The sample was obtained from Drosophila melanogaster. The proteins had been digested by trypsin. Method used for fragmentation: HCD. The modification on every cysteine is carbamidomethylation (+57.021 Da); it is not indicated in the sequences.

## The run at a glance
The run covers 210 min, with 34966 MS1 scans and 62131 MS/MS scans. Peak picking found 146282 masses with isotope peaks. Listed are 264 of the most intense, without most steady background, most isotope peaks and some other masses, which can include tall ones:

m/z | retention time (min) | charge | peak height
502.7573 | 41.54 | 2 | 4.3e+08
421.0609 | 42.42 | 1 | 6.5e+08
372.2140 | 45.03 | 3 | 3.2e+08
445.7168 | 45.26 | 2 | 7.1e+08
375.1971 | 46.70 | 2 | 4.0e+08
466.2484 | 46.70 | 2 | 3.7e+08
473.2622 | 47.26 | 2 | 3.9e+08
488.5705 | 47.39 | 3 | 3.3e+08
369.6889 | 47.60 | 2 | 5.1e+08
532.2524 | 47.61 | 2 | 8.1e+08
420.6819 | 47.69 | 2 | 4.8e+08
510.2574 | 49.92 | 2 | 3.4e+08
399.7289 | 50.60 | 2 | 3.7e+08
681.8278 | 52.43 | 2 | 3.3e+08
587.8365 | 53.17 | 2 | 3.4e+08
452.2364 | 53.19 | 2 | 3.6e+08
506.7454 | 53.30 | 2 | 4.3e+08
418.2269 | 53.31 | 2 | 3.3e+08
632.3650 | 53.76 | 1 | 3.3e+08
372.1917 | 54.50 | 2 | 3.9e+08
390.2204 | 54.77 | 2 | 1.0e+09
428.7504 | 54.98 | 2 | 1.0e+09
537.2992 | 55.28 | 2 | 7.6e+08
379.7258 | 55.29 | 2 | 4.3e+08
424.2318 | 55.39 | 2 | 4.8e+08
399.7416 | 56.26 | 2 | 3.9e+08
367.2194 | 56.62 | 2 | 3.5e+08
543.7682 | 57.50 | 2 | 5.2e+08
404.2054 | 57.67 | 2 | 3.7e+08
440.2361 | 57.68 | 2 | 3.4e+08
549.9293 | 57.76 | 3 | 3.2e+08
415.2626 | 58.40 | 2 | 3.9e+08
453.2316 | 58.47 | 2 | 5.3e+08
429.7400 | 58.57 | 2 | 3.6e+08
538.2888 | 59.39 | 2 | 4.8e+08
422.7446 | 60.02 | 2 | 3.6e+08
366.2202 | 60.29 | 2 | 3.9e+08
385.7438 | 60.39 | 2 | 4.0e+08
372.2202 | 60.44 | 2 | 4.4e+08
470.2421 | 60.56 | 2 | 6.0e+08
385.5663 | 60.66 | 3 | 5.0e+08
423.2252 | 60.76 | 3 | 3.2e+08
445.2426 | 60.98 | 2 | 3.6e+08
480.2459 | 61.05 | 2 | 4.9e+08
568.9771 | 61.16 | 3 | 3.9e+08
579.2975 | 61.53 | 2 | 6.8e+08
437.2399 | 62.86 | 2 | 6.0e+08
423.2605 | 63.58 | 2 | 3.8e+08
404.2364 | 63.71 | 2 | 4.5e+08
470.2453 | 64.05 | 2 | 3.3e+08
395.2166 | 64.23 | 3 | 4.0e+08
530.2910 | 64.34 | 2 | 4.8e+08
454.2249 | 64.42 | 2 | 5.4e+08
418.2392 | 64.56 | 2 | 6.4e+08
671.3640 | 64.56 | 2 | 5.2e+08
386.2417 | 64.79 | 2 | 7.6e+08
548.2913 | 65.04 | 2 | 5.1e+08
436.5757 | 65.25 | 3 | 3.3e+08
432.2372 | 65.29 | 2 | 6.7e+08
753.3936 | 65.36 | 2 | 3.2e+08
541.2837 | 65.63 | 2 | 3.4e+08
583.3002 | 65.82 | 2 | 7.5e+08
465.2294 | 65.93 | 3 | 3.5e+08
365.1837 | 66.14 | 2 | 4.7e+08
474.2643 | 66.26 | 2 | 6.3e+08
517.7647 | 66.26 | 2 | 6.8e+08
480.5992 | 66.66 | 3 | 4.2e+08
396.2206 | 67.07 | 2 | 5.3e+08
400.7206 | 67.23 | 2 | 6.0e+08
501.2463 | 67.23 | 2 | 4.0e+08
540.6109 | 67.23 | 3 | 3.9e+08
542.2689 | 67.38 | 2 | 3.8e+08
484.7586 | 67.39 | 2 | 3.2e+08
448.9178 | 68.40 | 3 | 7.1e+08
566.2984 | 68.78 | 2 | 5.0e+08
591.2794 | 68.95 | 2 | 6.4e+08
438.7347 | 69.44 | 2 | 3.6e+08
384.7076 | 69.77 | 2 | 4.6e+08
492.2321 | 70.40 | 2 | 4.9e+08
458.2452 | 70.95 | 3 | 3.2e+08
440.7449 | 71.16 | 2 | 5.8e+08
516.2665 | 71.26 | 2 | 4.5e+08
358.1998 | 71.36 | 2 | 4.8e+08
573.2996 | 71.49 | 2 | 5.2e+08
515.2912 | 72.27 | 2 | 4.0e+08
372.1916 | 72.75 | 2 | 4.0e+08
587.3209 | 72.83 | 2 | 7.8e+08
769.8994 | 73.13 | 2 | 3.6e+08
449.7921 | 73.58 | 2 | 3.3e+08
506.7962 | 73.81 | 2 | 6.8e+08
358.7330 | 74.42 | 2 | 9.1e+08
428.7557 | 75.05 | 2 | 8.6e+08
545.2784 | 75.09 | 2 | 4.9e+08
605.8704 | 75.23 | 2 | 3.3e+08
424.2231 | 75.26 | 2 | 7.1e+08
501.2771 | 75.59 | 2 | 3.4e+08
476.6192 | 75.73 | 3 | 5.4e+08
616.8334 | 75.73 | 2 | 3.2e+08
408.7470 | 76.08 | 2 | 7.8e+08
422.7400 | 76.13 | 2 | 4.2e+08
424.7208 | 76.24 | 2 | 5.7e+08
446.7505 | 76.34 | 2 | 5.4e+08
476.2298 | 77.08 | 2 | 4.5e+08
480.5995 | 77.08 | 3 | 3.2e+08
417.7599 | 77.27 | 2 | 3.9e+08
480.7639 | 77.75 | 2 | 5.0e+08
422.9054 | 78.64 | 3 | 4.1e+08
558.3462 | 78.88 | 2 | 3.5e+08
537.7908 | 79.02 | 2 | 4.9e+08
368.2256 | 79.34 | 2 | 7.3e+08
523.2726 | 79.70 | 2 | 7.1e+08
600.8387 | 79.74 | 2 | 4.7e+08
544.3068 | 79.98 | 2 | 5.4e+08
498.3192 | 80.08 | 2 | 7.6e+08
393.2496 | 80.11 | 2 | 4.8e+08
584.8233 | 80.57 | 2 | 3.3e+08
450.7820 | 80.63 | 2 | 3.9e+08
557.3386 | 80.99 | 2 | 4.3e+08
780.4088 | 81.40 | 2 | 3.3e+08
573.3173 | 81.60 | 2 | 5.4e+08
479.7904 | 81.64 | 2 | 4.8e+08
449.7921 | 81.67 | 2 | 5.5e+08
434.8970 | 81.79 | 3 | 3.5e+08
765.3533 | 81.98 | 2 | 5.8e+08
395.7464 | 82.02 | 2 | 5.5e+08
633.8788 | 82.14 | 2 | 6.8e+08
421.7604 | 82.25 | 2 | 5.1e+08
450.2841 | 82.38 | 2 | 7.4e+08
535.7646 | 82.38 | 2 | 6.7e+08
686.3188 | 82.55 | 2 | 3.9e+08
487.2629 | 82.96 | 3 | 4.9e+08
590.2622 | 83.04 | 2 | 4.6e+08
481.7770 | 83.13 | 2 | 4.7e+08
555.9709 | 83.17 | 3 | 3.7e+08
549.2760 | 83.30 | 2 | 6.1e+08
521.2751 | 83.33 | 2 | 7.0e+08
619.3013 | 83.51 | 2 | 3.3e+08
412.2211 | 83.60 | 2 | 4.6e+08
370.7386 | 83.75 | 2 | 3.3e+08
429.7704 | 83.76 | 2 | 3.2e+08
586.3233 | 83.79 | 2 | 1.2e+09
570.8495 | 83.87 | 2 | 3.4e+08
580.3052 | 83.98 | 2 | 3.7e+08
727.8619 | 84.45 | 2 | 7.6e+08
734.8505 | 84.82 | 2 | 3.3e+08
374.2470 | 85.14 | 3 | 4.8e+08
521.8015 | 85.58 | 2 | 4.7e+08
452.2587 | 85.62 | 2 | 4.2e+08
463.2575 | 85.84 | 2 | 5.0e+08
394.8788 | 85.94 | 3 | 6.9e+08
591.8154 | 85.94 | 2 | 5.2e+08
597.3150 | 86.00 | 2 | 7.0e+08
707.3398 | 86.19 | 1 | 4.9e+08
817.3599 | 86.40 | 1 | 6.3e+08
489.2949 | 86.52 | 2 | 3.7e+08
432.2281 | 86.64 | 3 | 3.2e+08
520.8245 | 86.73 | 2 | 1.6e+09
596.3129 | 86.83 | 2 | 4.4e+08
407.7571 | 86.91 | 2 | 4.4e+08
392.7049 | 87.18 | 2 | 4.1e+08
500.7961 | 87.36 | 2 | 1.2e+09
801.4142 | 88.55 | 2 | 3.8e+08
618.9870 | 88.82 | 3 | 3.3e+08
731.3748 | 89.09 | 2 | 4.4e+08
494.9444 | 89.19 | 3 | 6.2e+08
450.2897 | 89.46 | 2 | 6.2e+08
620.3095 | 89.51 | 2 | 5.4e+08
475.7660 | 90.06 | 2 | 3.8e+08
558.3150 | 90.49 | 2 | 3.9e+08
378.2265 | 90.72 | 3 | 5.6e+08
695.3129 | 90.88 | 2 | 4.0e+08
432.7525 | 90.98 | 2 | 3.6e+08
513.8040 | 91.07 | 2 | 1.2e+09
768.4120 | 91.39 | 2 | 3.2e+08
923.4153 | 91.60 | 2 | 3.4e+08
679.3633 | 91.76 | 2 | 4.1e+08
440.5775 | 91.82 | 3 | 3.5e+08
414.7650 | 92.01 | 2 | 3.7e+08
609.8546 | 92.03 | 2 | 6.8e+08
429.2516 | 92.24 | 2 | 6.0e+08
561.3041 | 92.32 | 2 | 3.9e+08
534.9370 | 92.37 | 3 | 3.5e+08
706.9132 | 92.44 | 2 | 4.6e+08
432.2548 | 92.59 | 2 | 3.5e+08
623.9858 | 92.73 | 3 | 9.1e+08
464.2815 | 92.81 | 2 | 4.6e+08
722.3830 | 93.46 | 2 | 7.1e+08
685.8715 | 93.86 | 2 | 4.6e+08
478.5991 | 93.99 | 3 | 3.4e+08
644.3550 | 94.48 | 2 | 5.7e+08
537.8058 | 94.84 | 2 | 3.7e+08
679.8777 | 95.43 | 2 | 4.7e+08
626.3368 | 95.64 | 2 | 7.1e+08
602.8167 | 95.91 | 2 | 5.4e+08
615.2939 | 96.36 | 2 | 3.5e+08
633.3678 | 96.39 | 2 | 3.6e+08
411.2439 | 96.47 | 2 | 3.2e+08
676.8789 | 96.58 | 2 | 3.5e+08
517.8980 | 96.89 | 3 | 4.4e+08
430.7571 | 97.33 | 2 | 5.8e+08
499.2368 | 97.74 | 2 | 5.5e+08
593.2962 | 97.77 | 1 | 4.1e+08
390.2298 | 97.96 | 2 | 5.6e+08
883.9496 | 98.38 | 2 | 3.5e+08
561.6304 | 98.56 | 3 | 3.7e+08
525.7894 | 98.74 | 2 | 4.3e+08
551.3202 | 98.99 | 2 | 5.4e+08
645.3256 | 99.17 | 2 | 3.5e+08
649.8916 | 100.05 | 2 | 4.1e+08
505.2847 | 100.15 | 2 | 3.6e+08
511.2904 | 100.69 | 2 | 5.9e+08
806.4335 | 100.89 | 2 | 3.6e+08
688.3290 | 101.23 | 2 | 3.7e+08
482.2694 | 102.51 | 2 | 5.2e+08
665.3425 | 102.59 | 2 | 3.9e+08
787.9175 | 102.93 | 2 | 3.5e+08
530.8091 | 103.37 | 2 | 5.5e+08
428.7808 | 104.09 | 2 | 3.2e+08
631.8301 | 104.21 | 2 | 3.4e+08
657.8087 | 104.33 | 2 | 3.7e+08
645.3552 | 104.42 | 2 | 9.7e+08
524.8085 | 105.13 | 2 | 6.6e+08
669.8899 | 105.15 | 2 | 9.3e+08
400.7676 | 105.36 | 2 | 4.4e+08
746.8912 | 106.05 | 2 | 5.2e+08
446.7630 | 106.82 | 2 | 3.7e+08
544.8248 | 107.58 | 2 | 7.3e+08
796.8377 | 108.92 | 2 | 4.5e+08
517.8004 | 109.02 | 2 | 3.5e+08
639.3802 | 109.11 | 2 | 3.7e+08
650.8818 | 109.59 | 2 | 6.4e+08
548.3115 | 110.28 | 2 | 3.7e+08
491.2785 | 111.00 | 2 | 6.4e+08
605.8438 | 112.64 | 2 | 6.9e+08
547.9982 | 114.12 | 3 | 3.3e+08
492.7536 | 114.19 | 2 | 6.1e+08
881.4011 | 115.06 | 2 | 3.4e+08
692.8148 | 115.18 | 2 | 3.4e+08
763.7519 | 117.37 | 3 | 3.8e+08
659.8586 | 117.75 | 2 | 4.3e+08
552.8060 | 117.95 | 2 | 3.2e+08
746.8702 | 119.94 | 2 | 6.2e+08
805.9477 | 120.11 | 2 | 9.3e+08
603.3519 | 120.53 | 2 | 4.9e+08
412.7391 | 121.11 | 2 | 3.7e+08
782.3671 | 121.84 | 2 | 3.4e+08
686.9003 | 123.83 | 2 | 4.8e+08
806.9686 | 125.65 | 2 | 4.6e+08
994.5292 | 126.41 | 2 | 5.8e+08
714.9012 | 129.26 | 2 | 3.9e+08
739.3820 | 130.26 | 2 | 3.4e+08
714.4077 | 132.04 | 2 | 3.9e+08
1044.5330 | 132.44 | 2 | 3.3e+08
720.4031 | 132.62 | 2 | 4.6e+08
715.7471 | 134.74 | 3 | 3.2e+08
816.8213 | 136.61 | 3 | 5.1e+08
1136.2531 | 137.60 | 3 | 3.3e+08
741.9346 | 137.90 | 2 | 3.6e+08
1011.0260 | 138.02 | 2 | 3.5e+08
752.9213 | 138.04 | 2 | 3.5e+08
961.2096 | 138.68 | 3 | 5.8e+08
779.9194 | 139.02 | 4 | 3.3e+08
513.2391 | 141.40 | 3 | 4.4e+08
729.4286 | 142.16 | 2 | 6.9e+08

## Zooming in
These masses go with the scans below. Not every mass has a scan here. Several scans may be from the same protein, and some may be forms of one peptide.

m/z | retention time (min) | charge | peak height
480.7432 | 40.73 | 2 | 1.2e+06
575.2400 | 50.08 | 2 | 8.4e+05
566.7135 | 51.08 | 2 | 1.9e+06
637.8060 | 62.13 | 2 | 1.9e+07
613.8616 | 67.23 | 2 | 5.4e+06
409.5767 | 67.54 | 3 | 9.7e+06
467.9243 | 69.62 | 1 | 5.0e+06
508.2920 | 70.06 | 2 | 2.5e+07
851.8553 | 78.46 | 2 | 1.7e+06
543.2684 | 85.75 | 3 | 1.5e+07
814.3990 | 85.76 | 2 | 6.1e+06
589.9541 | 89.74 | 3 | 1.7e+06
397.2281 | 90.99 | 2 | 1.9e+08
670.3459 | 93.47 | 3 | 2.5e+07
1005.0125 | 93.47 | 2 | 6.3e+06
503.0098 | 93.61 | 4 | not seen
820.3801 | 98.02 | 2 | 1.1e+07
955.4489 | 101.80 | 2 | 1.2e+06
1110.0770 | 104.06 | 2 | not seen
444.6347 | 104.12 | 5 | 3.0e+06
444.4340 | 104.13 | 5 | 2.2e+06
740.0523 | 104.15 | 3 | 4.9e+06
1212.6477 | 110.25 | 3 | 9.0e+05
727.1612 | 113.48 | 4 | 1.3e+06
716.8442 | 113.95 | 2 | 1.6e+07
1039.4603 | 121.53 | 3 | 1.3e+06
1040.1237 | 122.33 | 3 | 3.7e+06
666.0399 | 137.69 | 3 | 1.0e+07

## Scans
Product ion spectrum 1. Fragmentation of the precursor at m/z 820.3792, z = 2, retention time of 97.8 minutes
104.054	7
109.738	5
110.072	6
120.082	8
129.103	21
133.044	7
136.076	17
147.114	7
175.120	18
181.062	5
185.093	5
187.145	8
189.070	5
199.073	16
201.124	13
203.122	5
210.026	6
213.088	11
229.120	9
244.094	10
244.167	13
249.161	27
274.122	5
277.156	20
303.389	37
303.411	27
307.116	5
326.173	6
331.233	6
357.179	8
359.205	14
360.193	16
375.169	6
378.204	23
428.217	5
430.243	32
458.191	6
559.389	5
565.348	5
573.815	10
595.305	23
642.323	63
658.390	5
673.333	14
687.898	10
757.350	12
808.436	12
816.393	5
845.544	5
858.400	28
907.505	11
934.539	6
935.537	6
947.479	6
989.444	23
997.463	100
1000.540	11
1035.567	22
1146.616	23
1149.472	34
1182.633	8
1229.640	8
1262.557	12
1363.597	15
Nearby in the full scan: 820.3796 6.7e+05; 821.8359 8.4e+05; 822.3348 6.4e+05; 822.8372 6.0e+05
Peak assignments: 175.120 = y1 +R, 359.205 = y3 +PS, 430.243 = y4 +A, 642.323 = y6 +PD, 757.350 = y7 +D, 858.400 = y8 +T, 989.444 = y9 +M, 1149.472 = y10 +C, 1262.557 = y11 +L, 1363.597 = y12 +T, 277.156 = b2 +LY, 378.204 = b3 +T, 360.193 = b3-H2O, 249.161 = a2, 375.169 = int. TLC, 104.054 = immonium M, 133.044 = immonium C(cam), 136.076 = immonium Y
Candidate: LYTLCMTDPDAPSR (high)
Another precursor seems to contribute: DLNDFGAVNEVYKR, 2+, precursor 820.41. Ions: 229.120 = b2, 458.191 = b4, 565.348 = y4, 808.436 = y6, 907.505 = y7, 1035.567 = y9, 1182.633 = y10

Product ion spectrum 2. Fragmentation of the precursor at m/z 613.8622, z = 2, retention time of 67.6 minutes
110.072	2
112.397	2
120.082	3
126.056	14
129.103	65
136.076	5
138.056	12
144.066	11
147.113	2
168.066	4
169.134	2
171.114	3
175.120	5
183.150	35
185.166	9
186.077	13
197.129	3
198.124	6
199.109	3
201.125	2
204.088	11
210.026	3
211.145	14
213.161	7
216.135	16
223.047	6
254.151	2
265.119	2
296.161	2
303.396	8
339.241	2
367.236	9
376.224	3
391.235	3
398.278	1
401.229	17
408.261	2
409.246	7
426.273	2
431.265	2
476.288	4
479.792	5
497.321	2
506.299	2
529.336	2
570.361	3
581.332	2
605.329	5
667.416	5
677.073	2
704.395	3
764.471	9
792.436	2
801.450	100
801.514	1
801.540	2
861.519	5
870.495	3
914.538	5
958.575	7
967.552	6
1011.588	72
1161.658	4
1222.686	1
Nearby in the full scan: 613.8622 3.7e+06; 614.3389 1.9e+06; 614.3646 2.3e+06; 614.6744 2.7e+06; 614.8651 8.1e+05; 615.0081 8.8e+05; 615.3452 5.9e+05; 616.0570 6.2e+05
Peak assignments: 175.120 = y1 +R, 476.288 = y4 +TSI, 605.329 = y5 +E, 704.395 = y6 +V, 801.450 = y7 +P, 401.229 = y7++, 914.538 = y8 +I, 1011.588 = y9 +P, 506.299 = y9++, 216.135 = b2 +SK, 426.273 = b4 +PI, 376.224 = b7++ +PVE, 198.124 = b2-H2O, 199.109 = b2-NH3, 296.161 = b3-NH3, 408.261 = b4-H2O, 409.246 = b4-NH3, 398.278 = a4, 169.134 = int. PV-CO, 183.150 = int. PI-CO, 197.129 = int. PV, 201.125 = int. SI, 211.145 = int. PI, 339.241 = int. KPI
Candidate: SKPIPVETSIR (high)

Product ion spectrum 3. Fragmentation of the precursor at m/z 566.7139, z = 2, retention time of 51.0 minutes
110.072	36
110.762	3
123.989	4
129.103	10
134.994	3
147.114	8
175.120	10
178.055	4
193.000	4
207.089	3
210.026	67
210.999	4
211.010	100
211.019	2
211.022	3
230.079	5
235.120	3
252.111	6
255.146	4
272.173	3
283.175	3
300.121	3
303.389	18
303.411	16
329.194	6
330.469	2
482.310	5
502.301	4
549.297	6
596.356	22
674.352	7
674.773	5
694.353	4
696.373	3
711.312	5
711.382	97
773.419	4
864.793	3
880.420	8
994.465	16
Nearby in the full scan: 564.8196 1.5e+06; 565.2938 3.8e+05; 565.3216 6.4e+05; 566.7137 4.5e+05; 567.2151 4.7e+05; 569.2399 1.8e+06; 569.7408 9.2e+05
Peak assignments: -
Candidate: no reliable match

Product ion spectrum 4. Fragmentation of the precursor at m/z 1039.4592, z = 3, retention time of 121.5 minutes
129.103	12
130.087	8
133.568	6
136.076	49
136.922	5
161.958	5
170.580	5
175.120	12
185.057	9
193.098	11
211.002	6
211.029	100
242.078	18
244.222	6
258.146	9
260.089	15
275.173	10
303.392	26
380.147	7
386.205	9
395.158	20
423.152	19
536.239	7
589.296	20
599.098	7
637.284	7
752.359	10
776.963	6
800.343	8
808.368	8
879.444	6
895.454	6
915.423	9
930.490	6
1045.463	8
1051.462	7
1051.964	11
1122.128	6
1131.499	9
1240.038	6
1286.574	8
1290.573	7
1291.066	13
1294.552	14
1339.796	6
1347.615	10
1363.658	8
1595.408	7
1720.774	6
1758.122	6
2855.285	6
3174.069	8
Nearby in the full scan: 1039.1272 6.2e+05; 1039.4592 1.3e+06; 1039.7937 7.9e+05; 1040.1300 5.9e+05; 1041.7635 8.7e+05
Peak assignments: 275.173 = y2 +QK, 589.296 = y5 +GQE, 752.359 = y6 +Y, 915.423 = y7 +Y, 1131.499 = y9 +SE, 1294.552 = y10 +Y, 1051.462 = y16++, 1240.038 = y19++ +YDV, 1290.573 = y20++ +T, 260.089 = b3 +DSG, 423.152 = b4 +Y, 536.239 = b5 +L, 637.284 = b6 +T, 800.343 = b7 +Y, 129.103 = y1-H2O, 130.087 = y1-NH3, 258.146 = y2-NH3, 386.205 = y3-H2O, 185.057 = b2-H2O, 242.078 = b3-H2O, 395.158 = a4, 380.147 = int. TYD, 808.368 = int. PFREYD, 136.076 = immonium Y, 1051.964 = y16++ 13C, 1291.066 = y20++ 13C
Candidate: DSGYLTYDVPFREYDYSEYYGQEQK isolated at M+1 (high)

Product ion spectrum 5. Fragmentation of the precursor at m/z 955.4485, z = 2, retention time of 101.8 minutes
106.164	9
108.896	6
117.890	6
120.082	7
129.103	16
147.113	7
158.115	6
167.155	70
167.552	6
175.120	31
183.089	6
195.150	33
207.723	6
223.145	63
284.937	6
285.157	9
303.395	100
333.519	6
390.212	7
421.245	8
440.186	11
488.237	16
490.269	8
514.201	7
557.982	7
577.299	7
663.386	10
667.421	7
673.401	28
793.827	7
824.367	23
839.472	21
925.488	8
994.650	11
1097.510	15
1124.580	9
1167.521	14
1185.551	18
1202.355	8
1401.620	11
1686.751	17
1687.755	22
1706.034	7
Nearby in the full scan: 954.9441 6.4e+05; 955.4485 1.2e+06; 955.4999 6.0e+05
Peak assignments: -
Candidate: unknown

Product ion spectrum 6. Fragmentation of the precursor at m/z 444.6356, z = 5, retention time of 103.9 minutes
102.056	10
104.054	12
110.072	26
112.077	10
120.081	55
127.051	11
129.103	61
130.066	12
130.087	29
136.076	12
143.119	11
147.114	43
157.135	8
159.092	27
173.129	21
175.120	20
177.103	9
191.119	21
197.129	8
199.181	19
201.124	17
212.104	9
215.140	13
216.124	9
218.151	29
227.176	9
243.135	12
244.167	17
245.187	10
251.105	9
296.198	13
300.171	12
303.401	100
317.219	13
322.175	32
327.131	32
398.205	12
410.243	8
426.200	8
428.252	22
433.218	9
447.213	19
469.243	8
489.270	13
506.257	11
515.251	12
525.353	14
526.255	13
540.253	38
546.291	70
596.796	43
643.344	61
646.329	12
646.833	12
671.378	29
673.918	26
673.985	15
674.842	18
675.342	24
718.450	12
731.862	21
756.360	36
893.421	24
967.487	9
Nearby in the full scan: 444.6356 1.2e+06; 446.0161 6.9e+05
Peak assignments: 147.114 = y1 +K, 218.151 = y2 +A, 317.219 = y3 +V, 489.270 = y5 +GD, 546.291 = y6 +G, 643.344 = y7 +P, 322.175 = y7++, 433.218 = b3 +FRE, 756.360 = b5 +WH, 893.421 = b6 +H, 447.213 = b6++, 540.253 = b7++ +W, 596.796 = b8++ +L, 646.329 = b9++ +V, 674.842 = b10++ +G, 731.862 = b11++ +N, 129.103 = y1-H2O, 130.087 = y1-NH3, 201.124 = y2-NH3, 212.104 = int. PGG, 300.171 = int. WL, 327.131 = int. PGGD, 426.200 = int. PGGDV, 102.056 = immonium E, 110.072 = immonium H, 120.081 = immonium F, 159.092 = immonium W, 646.833 = b9++ 13C, 675.342 = b10++ 13C
Candidate: FREWHHWLVGNIPGGDVAK isolated at M+1 (high)

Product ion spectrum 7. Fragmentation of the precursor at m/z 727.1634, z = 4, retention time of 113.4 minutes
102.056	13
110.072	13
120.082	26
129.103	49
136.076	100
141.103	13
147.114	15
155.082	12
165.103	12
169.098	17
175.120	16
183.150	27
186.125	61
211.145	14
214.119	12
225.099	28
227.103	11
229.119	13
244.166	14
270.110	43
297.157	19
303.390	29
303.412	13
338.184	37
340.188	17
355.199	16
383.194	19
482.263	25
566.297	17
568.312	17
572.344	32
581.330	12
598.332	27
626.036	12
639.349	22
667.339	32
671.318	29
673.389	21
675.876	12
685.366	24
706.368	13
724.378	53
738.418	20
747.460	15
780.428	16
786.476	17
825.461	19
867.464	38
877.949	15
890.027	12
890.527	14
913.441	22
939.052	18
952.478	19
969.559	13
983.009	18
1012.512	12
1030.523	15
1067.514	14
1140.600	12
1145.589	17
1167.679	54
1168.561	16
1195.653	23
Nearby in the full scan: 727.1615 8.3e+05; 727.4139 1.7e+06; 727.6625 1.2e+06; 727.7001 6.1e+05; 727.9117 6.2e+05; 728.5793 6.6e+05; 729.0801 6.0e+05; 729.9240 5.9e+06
Peak assignments: 147.114 = y1 +K, 572.344 = y5, 673.389 = y6 +T, 786.476 = y7 +L, 1167.679 = y11, 747.460 = y14++ +VVK, 890.027 = y17++ +GDI, 626.036 = y18+++ +P, 169.098 = b2 +AP, 639.349 = b7, 738.418 = b8 +V, 867.464 = b9 +E, 1030.523 = b10 +Y, 129.103 = y1-H2O, 1012.512 = b10-H2O, 141.103 = a2, 270.110 = int. PGD, 297.157 = int. PAQ, 383.194 = int. PGDI, 482.263 = int. PGDIV, 568.312 = int. PAQTAV, 581.330 = int. PGDIVV, 102.056 = immonium E, 136.076 = immonium Y, 890.527 = y17++ 13C
Candidate: APAQTAVVEYPGDIVVKPGQVLTPTQVK (fairly high)

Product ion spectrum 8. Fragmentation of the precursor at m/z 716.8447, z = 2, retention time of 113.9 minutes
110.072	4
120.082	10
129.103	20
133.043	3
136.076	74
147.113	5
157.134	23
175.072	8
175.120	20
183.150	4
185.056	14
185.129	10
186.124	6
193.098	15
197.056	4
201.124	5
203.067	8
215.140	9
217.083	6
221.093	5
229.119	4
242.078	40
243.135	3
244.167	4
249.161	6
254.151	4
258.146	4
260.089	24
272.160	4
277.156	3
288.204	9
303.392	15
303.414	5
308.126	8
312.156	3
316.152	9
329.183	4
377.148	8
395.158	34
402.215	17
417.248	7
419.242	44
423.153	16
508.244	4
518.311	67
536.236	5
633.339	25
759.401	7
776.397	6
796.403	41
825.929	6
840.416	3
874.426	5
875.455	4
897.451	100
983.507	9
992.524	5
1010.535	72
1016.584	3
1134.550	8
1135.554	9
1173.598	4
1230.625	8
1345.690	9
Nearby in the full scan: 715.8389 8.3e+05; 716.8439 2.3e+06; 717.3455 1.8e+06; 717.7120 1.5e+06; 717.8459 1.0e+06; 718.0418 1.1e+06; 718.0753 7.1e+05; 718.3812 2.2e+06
Peak assignments: 175.120 = y1 +R, 419.242 = y3 +PF, 518.311 = y4 +V, 633.339 = y5 +D, 796.403 = y6 +Y, 897.451 = y7 +T, 1010.535 = y8 +L, 1173.598 = y9 +Y, 1230.625 = y10 +G, 203.067 = b2 +DS, 260.089 = b3 +G, 423.153 = b4 +Y, 536.236 = b5 +L, 402.215 = y3-NH3, 992.524 = y8-H2O, 185.056 = b2-H2O, 242.078 = b3-H2O, 175.072 = a2, 395.158 = a4, 508.244 = a5, 193.098 = int. GY-CO, 215.140 = int. LT, 221.093 = int. GY, 249.161 = int. YL-CO, 277.156 = int. YL, 308.126 = int. SGY, 312.156 = int. DVP, 120.082 = immonium F, 136.076 = immonium Y
Candidate: DSGYLTYDVPFR (high)

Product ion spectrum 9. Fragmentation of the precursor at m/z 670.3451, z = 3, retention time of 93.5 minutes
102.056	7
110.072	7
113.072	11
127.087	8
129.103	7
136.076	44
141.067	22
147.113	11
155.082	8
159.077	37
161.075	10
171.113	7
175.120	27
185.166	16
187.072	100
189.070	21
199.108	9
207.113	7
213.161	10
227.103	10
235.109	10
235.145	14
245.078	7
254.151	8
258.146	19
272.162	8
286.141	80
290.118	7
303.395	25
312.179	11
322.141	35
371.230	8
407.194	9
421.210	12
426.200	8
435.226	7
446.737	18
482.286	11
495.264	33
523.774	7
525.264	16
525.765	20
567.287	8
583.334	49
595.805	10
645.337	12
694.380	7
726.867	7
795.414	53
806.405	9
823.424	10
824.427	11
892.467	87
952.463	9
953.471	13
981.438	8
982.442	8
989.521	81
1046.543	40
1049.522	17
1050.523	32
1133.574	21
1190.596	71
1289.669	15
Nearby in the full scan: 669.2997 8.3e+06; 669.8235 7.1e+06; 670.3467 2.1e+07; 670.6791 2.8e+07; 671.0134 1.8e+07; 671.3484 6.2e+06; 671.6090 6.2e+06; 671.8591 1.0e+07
Peak assignments: 175.120 = y1 +R, 312.179 = y2 +H, 482.286 = y4 +GL, 583.334 = y5 +T, 795.414 = y7 +PD, 892.467 = y8 +P, 446.737 = y8++, 989.521 = y9 +P, 495.264 = y9++, 1046.543 = y10 +G, 523.774 = y10++, 1133.574 = y11 +S, 567.287 = y11++, 1190.596 = y12 +G, 595.805 = y12++, 1289.669 = y13 +V, 645.337 = y13++, 726.867 = y14++ +Y, 187.072 = b2 +GE, 286.141 = b3 +V, 159.077 = a2, 258.146 = a3, 127.087 = int. GP-CO, 155.082 = int. GP, 171.113 = int. GL, 185.166 = int. VL-CO, 207.113 = int. AY-CO, 213.161 = int. VL, 235.109 = int. AY, 254.151 = int. LSA-H2O, 272.162 = int. LSA, 322.141 = int. SAY, 371.230 = int. VLSA, 407.194 = int. YVGS, 421.210 = int. SAYV, 435.226 = int. LSAY, 102.056 = immonium E, 110.072 = immonium H, 136.076 = immonium Y
Candidate: GEVLSAYVGSGPPPDTGLHR (high)
Another precursor seems to contribute: GMTPEEATEFVK, 2+, precursor 669.82. Ions: 147.113 = y1, 189.070 = b2, 290.118 = b3, 694.380 = y6, 823.424 = y7, 952.463 = y8, 1049.522 = y9

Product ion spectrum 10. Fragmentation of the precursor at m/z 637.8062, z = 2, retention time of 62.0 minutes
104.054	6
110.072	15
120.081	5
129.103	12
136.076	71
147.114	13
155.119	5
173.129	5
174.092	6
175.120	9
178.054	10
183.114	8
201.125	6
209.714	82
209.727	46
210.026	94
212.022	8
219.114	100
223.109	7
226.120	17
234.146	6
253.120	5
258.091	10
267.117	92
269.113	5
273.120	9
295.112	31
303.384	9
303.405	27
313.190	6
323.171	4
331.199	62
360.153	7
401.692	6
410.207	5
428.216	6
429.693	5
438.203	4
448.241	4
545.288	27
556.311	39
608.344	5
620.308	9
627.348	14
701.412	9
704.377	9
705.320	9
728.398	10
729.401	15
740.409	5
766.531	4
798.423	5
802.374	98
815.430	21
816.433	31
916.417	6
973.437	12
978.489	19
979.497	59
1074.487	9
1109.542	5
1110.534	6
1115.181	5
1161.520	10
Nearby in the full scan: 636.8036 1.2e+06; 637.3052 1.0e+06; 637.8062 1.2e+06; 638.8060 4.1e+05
Peak assignments: 175.120 = y1 +R, 545.288 = y4 +PIC, 705.320 = y5 +C, 802.374 = y6 +P, 401.692 = y6++, 916.417 = y7 +N, 973.437 = y8 +G, 1074.487 = y9 +T, 1161.520 = y10 +S, 201.125 = b2 +IS, 183.114 = b2-H2O, 173.129 = a2
Candidate: ISTGNPCPICR (high)

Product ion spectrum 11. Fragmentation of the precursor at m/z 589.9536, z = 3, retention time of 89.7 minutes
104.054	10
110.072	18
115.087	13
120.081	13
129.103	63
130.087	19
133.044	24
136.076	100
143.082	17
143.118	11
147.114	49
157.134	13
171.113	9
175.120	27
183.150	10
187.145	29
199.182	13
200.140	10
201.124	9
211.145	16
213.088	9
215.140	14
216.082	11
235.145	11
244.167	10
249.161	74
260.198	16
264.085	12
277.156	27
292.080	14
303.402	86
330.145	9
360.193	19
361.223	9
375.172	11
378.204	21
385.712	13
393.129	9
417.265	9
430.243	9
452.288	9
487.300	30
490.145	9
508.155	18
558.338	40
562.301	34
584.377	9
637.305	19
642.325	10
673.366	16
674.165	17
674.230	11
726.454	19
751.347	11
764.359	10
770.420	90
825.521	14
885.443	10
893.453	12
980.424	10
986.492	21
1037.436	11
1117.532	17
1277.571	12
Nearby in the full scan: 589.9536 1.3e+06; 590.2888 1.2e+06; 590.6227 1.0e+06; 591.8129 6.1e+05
Relative to scan 1, the neutral mass is about 128.10 Da heavier. Shared peaks include scan 1's b2 and b3. Shifted by that mass: scan 1's y3 to 487.300 (y4 here), y4 to 558.338 (y5 here), y6 to 770.420 (y7 here), y7 to 885.443 (y8 here), y8 to 986.492 (y9 here).
Peak assignments: 147.114 = y1 +K, 487.300 = y4 +PSR, 558.338 = y5 +A, 673.366 = y6 +D, 770.420 = y7 +P, 385.712 = y7++, 885.443 = y8 +D, 986.492 = y9 +T, 1117.532 = y10 +M, 1277.571 = y11 +C, 277.156 = b2 +LY, 378.204 = b3 +T, 129.103 = y1-H2O, 130.087 = y1-NH3, 235.145 = y4-H2O++, 360.193 = b3-H2O, 764.359 = b6-H2O, 980.424 = b8-H2O, 249.161 = a2, 187.145 = int. TL-CO, 213.088 = int. DP, 215.140 = int. TL, 264.085 = int. CM-CO, 292.080 = int. CM, 375.172 = int. TLC, 393.129 = int. CMT, 508.155 = int. CMTD, 104.054 = immonium M, 133.044 = immonium C(cam), 136.076 = immonium Y
Candidate: LYTLCMTDPDAPSRK (high)

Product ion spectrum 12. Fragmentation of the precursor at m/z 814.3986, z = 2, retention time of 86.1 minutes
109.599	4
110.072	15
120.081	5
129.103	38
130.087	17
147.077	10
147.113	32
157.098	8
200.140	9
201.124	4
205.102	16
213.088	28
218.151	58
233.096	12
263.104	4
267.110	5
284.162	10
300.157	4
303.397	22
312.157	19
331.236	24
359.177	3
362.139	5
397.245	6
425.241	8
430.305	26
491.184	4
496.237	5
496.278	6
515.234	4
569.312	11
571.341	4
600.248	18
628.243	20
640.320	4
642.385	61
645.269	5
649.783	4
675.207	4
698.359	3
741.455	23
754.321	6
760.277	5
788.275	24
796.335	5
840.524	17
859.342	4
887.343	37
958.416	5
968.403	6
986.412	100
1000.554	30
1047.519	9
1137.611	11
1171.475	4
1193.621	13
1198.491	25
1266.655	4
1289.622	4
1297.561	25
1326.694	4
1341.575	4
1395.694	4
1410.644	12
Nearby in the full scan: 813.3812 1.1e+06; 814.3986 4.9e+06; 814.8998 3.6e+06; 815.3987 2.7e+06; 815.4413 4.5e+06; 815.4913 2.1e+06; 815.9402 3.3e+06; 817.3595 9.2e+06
Peak assignments: 147.113 = y1 +K, 218.151 = y2 +A, 331.236 = y3 +I, 430.305 = y4 +V, 642.385 = y6 +PD, 741.455 = y7 +V, 840.524 = y8 +V, 1000.554 = y9 +C, 1137.611 = y10 +H, 569.312 = y10++, 1266.655 = y11 +E, 1395.694 = y12 +E, 698.359 = y12++, 233.096 = b2 +TM, 362.139 = b3 +E, 491.184 = b4 +E, 628.243 = b5 +H, 788.275 = b6 +C, 887.343 = b7 +V, 986.412 = b8 +V, 1198.491 = b10 +PD, 1297.561 = b11 +V, 1410.644 = b12 +I, 129.103 = y1-H2O, 130.087 = y1-NH3, 200.140 = y2-H2O, 201.124 = y2-NH3, 968.403 = b8-H2O, 205.102 = a2, 600.248 = a5, 760.277 = a6, 859.342 = a7, 958.416 = a8, 213.088 = int. PD, 267.110 = int. EH, 312.157 = int. VPD, 359.177 = int. CVV, 425.241 = int. PDVI, 496.237 = int. HCVV, 496.278 = int. PDVIA, 110.072 = immonium H
Candidate: TMEEHCVVPDVIAK (high)

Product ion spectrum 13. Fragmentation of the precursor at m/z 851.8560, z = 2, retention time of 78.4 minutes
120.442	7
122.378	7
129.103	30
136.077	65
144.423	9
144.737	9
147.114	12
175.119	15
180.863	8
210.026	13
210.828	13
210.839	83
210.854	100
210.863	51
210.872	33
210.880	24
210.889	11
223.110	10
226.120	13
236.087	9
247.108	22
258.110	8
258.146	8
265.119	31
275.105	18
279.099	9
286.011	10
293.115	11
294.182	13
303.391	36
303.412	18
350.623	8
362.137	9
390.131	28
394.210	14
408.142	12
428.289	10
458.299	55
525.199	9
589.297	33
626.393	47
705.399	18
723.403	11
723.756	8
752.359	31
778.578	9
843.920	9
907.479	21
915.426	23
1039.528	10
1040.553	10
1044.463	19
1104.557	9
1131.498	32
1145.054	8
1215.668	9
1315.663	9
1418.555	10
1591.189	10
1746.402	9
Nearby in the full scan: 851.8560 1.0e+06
Peak assignments: 147.114 = y1 +K, 589.297 = y5, 752.359 = y6 +Y, 915.426 = y7 +Y, 1044.463 = y8 +E, 1131.498 = y9 +S, 293.115 = b2 +EY, 408.142 = b3 +D, 129.103 = y1-H2O, 258.146 = y2-NH3, 275.105 = b2-H2O, 390.131 = b3-H2O, 265.119 = a2, 136.077 = immonium Y
Candidate: EYDYSEYYGQEQK isolated at M+1 (high)

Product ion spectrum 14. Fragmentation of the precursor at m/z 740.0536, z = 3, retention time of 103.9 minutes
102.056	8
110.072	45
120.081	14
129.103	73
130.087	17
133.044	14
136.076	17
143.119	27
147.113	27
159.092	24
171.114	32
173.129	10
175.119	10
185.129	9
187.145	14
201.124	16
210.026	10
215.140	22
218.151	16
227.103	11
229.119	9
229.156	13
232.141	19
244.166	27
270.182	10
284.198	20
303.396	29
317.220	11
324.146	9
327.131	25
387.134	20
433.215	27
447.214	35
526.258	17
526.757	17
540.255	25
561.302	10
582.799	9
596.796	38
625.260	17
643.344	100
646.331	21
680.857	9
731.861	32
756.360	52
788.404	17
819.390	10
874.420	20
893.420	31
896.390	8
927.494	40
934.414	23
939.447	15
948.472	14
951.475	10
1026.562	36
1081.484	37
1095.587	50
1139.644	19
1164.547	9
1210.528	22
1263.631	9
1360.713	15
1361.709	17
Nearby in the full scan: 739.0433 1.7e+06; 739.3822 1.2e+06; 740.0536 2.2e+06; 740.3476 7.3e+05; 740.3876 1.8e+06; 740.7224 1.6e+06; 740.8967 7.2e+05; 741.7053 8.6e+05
Peak assignments: 147.113 = y1 +K, 218.151 = y2 +A, 317.220 = y3 +V, 643.344 = y7, 927.494 = y10 +GNI, 1026.562 = y11 +V, 1139.644 = y12 +L, 756.360 = b5, 893.420 = b6 +H, 447.214 = b6++, 540.255 = b7++ +W, 596.796 = b8++ +L, 646.331 = b9++ +V, 731.861 = b11++ +GN, 788.404 = b12++ +I, 951.475 = b16++, 129.103 = y1-H2O, 130.087 = y1-NH3, 201.124 = y2-NH3, 324.146 = int. WH, 327.131 = int. PGGD, 102.056 = immonium E, 110.072 = immonium H, 120.081 = immonium F, 159.092 = immonium W
Candidate: FREWHHWLVGNIPGGDVAK (high)
Another precursor seems to contribute: LGVEFDEETLDGR, 2+, precursor 740.36. Ions: 171.114 = b2, 175.119 = y1, 232.141 = y2, 270.182 = b3, 561.302 = y5, 819.390 = y7, 934.414 = y8, 1081.484 = y9, 1210.528 = y10

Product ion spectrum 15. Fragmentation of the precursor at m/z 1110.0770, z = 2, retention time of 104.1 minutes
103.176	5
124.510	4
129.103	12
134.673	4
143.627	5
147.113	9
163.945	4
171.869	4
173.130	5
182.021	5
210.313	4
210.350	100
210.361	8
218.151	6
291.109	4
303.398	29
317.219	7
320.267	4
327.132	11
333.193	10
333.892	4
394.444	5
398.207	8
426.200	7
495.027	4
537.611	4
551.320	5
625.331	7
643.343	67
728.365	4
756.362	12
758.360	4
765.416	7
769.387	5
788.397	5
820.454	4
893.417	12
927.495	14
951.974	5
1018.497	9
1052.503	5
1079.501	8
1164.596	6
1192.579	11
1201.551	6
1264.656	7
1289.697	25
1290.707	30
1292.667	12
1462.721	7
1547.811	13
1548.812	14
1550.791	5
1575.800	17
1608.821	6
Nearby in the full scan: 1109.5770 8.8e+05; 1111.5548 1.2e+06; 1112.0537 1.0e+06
Peak assignments: 147.113 = y1 +K, 218.151 = y2 +A, 317.219 = y3 +V, 643.343 = y7, 927.495 = y10 +GNI, 756.362 = b5, 893.417 = b6 +H, 1079.501 = b7 +W, 1192.579 = b8 +L, 1462.721 = b11 +VGN, 1575.800 = b12 +I, 788.397 = b12++, 129.103 = y1-H2O, 625.331 = y7-H2O, 728.365 = a5, 1164.596 = a8, 1547.811 = a12, 327.132 = int. PGGD, 426.200 = int. PGGDV, 1548.812 = a12 13C
Candidate: FREWHHWLVGNIPGGDVAK isolated at M+1 (high)

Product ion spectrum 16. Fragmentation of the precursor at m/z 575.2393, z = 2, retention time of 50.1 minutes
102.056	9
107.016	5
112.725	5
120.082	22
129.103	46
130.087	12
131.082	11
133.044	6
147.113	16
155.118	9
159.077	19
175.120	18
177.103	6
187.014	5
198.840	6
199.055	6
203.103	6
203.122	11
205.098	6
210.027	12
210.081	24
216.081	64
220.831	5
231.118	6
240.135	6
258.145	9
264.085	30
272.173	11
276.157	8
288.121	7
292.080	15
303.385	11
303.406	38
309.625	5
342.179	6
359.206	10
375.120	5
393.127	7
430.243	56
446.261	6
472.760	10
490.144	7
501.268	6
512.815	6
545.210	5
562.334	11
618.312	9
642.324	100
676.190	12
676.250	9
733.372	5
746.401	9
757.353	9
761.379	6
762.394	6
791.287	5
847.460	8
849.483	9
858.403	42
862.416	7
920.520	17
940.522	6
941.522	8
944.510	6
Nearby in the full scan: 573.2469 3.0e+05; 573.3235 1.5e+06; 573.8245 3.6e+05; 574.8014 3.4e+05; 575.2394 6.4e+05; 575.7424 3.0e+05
Compared with scan 1, this peptide measures about 490.28 Da lighter. Recurring here: that scan's y1, y3, y4, y6, y7 and y8.
Peak assignments: 175.120 = y1 +R, 359.206 = y3 +PS, 430.243 = y4 +A, 642.324 = y6 +PD, 757.353 = y7 +D, 858.403 = y8 +T, 292.080 = b2 +CM, 393.127 = b3 +T, 342.179 = y3-NH3, 375.120 = b3-H2O, 490.144 = b4-H2O, 133.044 = a1, 264.085 = a2
Candidate: CMTDPDAPSR (high)

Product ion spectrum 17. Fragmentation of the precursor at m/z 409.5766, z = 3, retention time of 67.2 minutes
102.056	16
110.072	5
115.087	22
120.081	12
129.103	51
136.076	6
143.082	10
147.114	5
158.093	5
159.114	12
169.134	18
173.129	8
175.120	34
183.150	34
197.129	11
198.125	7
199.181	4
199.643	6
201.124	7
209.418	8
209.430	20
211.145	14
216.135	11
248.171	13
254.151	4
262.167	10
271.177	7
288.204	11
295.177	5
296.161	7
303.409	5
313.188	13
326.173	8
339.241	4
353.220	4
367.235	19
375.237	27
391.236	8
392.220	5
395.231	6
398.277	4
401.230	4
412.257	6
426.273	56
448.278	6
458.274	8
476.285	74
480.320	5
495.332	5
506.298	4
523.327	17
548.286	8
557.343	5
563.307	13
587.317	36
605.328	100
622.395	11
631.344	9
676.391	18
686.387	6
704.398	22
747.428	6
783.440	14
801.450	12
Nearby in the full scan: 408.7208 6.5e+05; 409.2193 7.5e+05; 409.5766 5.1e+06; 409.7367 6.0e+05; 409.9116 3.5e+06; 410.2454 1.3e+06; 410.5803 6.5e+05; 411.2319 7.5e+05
The same neutral mass as scan 2, at another charge and at about the same time. Recurring here: that scan's b4, y1, y4, y5, y6, y7, y7++ and y9++.
Peak assignments: 175.120 = y1 +R, 288.204 = y2 +I, 375.237 = y3 +S, 476.285 = y4 +T, 605.328 = y5 +E, 704.398 = y6 +V, 801.450 = y7 +P, 401.230 = y7++, 506.298 = y9++ +PI, 216.135 = b2 +SK, 313.188 = b3 +P, 426.273 = b4 +I, 523.327 = b5 +P, 262.167 = b5++, 622.395 = b6 +V, 158.093 = y1-NH3, 271.177 = y2-NH3, 458.274 = y4-H2O, 587.317 = y5-H2O, 686.387 = y6-H2O, 783.440 = y7-H2O, 392.220 = y7-H2O++, 198.125 = b2-H2O, 295.177 = b3-H2O, 296.161 = b3-NH3, 398.277 = a4, 495.332 = a5, 169.134 = int. PV-CO, 173.129 = int. SI-CO, 183.150 = int. PI-CO, 197.129 = int. PV, 201.124 = int. SI, 211.145 = int. PI, 326.173 = int. PVE, 339.241 = int. KPI, 102.056 = immonium E
Candidate: SKPIPVETSIR (high)
Another precursor seems to contribute: AALDSLTK, 2+, precursor 409.74. Ions: 143.082 = b2, 147.114 = y1, 448.278 = y4, 563.307 = y5, 676.391 = y6, 747.428 = y7

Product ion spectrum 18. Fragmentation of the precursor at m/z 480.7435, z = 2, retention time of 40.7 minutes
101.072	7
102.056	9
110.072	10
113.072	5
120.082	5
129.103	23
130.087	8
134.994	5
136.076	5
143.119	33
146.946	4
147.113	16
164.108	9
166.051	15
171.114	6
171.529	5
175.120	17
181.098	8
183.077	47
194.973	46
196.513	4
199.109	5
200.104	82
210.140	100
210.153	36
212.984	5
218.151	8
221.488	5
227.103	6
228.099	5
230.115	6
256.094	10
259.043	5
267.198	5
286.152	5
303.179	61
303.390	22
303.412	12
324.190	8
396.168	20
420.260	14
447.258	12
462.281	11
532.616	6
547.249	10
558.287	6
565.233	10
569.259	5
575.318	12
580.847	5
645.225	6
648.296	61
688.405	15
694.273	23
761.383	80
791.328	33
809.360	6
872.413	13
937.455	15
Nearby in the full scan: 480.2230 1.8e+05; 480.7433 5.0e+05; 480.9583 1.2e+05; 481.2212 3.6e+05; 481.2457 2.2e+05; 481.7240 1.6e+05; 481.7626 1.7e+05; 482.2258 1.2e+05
Peak assignments: 147.113 = y1 +K, 648.296 = y5, 761.383 = y6 +L, 200.104 = b2 +QA, 129.103 = y1-H2O, 130.087 = y1-NH3, 183.077 = b2-NH3, 101.072 = a1
Candidate: QALDDRDK (medium); or AQLDDRDK (very low)
These differ by one swap of neighbours.

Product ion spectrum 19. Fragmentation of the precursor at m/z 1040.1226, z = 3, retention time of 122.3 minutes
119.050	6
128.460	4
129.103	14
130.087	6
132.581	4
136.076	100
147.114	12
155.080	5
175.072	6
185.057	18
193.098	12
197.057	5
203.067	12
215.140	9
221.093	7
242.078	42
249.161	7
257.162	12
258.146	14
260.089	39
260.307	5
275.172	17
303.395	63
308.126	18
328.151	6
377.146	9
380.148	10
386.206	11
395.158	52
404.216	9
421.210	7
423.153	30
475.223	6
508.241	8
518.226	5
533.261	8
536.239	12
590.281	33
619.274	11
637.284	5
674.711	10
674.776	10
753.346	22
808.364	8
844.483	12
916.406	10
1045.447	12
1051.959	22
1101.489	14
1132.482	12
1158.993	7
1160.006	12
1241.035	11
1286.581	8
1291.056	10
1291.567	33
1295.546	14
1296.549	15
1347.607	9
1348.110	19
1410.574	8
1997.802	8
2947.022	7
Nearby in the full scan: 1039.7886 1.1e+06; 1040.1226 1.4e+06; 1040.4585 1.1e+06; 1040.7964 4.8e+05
Peak assignments: 147.114 = y1 +K, 275.172 = y2 +Q, 404.216 = y3 +E, 533.261 = y4 +Q(+0.98), 590.281 = y5 +G, 753.346 = y6 +Y, 916.406 = y7 +Y, 1045.447 = y8 +E, 1132.482 = y9 +S, 1295.546 = y10 +Y, 1410.574 = y11 +D, 1051.959 = y16++, 1101.489 = y17++ +V, 1158.993 = y18++ +D, 1291.056 = y20++ +TY, 1347.607 = y21++ +L, 203.067 = b2 +DS, 260.089 = b3 +G, 423.153 = b4 +Y, 536.239 = b5 +L, 637.284 = b6 +T, 129.103 = y1-H2O, 130.087 = y1-NH3, 257.162 = y2-H2O, 258.146 = y2-NH3, 386.206 = y3-H2O, 185.057 = b2-H2O, 242.078 = b3-H2O, 518.226 = b5-H2O, 619.274 = b6-H2O, 175.072 = a2, 395.158 = a4, 508.241 = a5, 193.098 = int. GY-CO, 215.140 = int. LT, 221.093 = int. GY, 308.126 = int. SGY, 380.148 = int. TYD, 421.210 = int. SGYL, 475.223 = int. YDVP, 808.364 = int. PFREYD, 136.076 = immonium Y, 1291.567 = y20++ 13C, 1296.549 = y10 13C, 1348.110 = y21++ 13C
Candidate: DSGYLTYDVPFREYDYSEYYGQ(+0.98)EQK isolated at M+2 (fairly high)

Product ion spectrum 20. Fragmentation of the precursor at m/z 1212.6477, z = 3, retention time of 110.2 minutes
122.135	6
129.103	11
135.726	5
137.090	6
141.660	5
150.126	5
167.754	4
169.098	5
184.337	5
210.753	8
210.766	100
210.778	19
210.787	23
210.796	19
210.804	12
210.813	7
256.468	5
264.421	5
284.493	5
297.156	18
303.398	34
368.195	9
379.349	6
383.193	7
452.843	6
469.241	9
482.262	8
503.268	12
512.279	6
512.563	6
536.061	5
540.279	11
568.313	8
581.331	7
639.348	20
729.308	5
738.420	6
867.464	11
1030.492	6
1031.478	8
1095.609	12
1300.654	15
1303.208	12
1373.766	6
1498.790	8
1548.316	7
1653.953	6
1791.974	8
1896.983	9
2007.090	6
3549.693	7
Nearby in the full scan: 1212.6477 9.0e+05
Peak assignments: 503.268 = y4, 1300.654 = y11, 1896.983 = y17, 1303.208 = y24++, 1498.790 = y27++ +VEY, 1548.316 = y28++ +V, 169.098 = b2 +AP, 368.195 = b4 +AQ, 469.241 = b5 +T, 540.279 = b6 +A, 639.348 = b7 +V, 738.420 = b8 +V, 867.464 = b9 +E, 129.103 = y1-H2O, 2007.090 = y18-H2O, 297.156 = int. PAQ, 383.193 = int. PGDI, 482.262 = int. PGDIV, 568.313 = int. PAQTAV, 581.331 = int. PGDIVV
Candidate: APAQTAVVEYPGDIVVKPGQ(+0.98)VLTPTQVKDEPCVK isolated at M+1 (fairly high)

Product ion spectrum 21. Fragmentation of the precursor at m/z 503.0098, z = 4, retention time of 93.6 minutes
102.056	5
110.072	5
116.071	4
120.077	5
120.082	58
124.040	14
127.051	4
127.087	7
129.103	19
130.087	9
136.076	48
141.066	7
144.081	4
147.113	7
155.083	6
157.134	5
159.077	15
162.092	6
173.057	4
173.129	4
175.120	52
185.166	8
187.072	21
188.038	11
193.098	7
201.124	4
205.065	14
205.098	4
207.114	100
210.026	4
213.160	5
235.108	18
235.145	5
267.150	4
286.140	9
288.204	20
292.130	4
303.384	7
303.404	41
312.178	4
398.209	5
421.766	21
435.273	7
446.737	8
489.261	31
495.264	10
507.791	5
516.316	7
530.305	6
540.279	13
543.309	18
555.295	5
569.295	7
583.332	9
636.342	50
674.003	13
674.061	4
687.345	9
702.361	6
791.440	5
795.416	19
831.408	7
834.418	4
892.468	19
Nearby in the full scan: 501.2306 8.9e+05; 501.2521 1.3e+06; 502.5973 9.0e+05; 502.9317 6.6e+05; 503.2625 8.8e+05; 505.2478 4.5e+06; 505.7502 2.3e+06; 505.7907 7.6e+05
The same neutral mass as scan 9, in a different charge state and at about the same time. Shared peaks include scan 9's b3, y1, y2, y5, y7, y8, y8++ and y9++.
Peak assignments: 175.120 = y1 +R, 312.178 = y2 +H, 583.332 = y5 +TGL, 795.416 = y7 +PD, 398.209 = y7++, 892.468 = y8 +P, 446.737 = y8++, 495.264 = y9++ +P, 187.072 = b2 +GE, 286.140 = b3 +V, 159.077 = a2, 102.056 = immonium E, 110.072 = immonium H, 136.076 = immonium Y
Candidate: GEVLSAYVGSGPPPDTGLHR (fairly high)

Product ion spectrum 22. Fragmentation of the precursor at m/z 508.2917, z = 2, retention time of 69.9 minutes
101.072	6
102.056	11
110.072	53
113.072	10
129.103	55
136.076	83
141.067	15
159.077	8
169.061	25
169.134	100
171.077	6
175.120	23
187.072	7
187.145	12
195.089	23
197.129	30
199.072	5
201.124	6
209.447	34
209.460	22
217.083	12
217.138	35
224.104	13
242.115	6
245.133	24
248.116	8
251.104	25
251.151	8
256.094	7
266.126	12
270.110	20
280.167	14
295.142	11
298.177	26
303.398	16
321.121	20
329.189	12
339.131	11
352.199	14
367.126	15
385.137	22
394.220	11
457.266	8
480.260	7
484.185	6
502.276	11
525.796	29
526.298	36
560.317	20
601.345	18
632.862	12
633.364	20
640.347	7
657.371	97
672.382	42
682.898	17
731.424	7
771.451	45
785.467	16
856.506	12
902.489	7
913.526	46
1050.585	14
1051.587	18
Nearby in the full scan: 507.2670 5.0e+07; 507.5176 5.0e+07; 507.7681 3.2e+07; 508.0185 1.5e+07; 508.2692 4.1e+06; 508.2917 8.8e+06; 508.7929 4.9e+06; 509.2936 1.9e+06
Peak assignments: 175.120 = y1 +R, 502.276 = y4 +QQA, 601.345 = y5 +V, 672.382 = y6 +A, 771.451 = y7 +V, 902.489 = y8 +M, 245.133 = b2 +LM, 217.138 = a2, 101.072 = immonium Q
Candidate: LMVAVQQAR (high)
Another precursor seems to contribute: EGTDYPVTIHGAKPGQTVR, 4+, precursor 507.27. Ions: 187.072 = b2, 560.317 = y5, 657.371 = y6, 785.467 = y7, 856.506 = y8, 913.526 = y9, 1050.585 = y10

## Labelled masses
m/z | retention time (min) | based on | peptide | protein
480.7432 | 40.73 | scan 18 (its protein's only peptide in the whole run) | QALDDRDK (uncertain) | Cep290, if the peptide is right (rests on one peptide)
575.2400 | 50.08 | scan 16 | CMTDPDAPSR | GH25425p (Q9VK60)
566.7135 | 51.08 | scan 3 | no label | -
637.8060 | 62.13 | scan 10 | ISTGNPCPICR | mRpS18B
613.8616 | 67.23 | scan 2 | SKPIPVETSIR | mRpS18B
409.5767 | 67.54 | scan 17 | SKPIPVETSIR | mRpS18B
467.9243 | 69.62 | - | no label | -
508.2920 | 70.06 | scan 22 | LMVAVQQAR | mRpS18B
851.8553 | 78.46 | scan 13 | EYDYSEYYGQEQK isolated at M+1 | mRpS18B
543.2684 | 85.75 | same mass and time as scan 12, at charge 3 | TMEEHCVVPDVIAK | GH25425p (Q9VK60)
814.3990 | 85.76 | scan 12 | TMEEHCVVPDVIAK | GH25425p (Q9VK60)
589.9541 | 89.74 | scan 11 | LYTLCMTDPDAPSRK | GH25425p (Q9VK60)
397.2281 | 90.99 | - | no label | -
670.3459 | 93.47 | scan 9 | GEVLSAYVGSGPPPDTGLHR | GH25425p (Q9VK60)
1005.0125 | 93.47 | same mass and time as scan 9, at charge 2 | GEVLSAYVGSGPPPDTGLHR | GH25425p (Q9VK60)
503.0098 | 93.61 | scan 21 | GEVLSAYVGSGPPPDTGLHR | GH25425p (Q9VK60)
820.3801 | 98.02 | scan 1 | LYTLCMTDPDAPSR | GH25425p (Q9VK60)
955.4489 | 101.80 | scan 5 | no label | -
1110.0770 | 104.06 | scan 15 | FREWHHWLVGNIPGGDVAK isolated at M+1 | GH25425p (Q9VK60)
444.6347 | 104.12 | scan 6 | FREWHHWLVGNIPGGDVAK isolated at M+1 | GH25425p (Q9VK60)
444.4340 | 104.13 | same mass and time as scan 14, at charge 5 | FREWHHWLVGNIPGGDVAK | GH25425p (Q9VK60)
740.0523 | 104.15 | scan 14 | FREWHHWLVGNIPGGDVAK | GH25425p (Q9VK60)
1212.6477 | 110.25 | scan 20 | APAQTAVVEYPGDIVVKPGQ(+0.98)VLTPTQVKDEPCVK isolated at M+1 | GH25425p (Q9VK60)
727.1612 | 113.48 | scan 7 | APAQTAVVEYPGDIVVKPGQVLTPTQVK | GH25425p (Q9VK60)
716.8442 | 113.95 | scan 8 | DSGYLTYDVPFR | mRpS18B
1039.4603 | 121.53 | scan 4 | DSGYLTYDVPFREYDYSEYYGQEQK isolated at M+1 | mRpS18B
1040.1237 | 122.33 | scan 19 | DSGYLTYDVPFREYDYSEYYGQ(+0.98)EQK isolated at M+2 | mRpS18B
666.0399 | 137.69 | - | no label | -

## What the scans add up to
- Scans 1, 6, 7, 9, 11, 12, 14, 15, 16, 20 and 21: 8 peptides of GH25425p (Dmel\CG6180, Q9VK60). These scans cover residues 79-126, 134-148 and 152-190 of its 257 residues.
- Scans 2, 4, 8, 10, 13, 17, 19 and 22: 6 peptides of Small ribosomal subunit protein mS40 (mRpS18B, Q9VIN9). These scans cover residues 64-74, 117-127 and 168-201 of its 204 residues.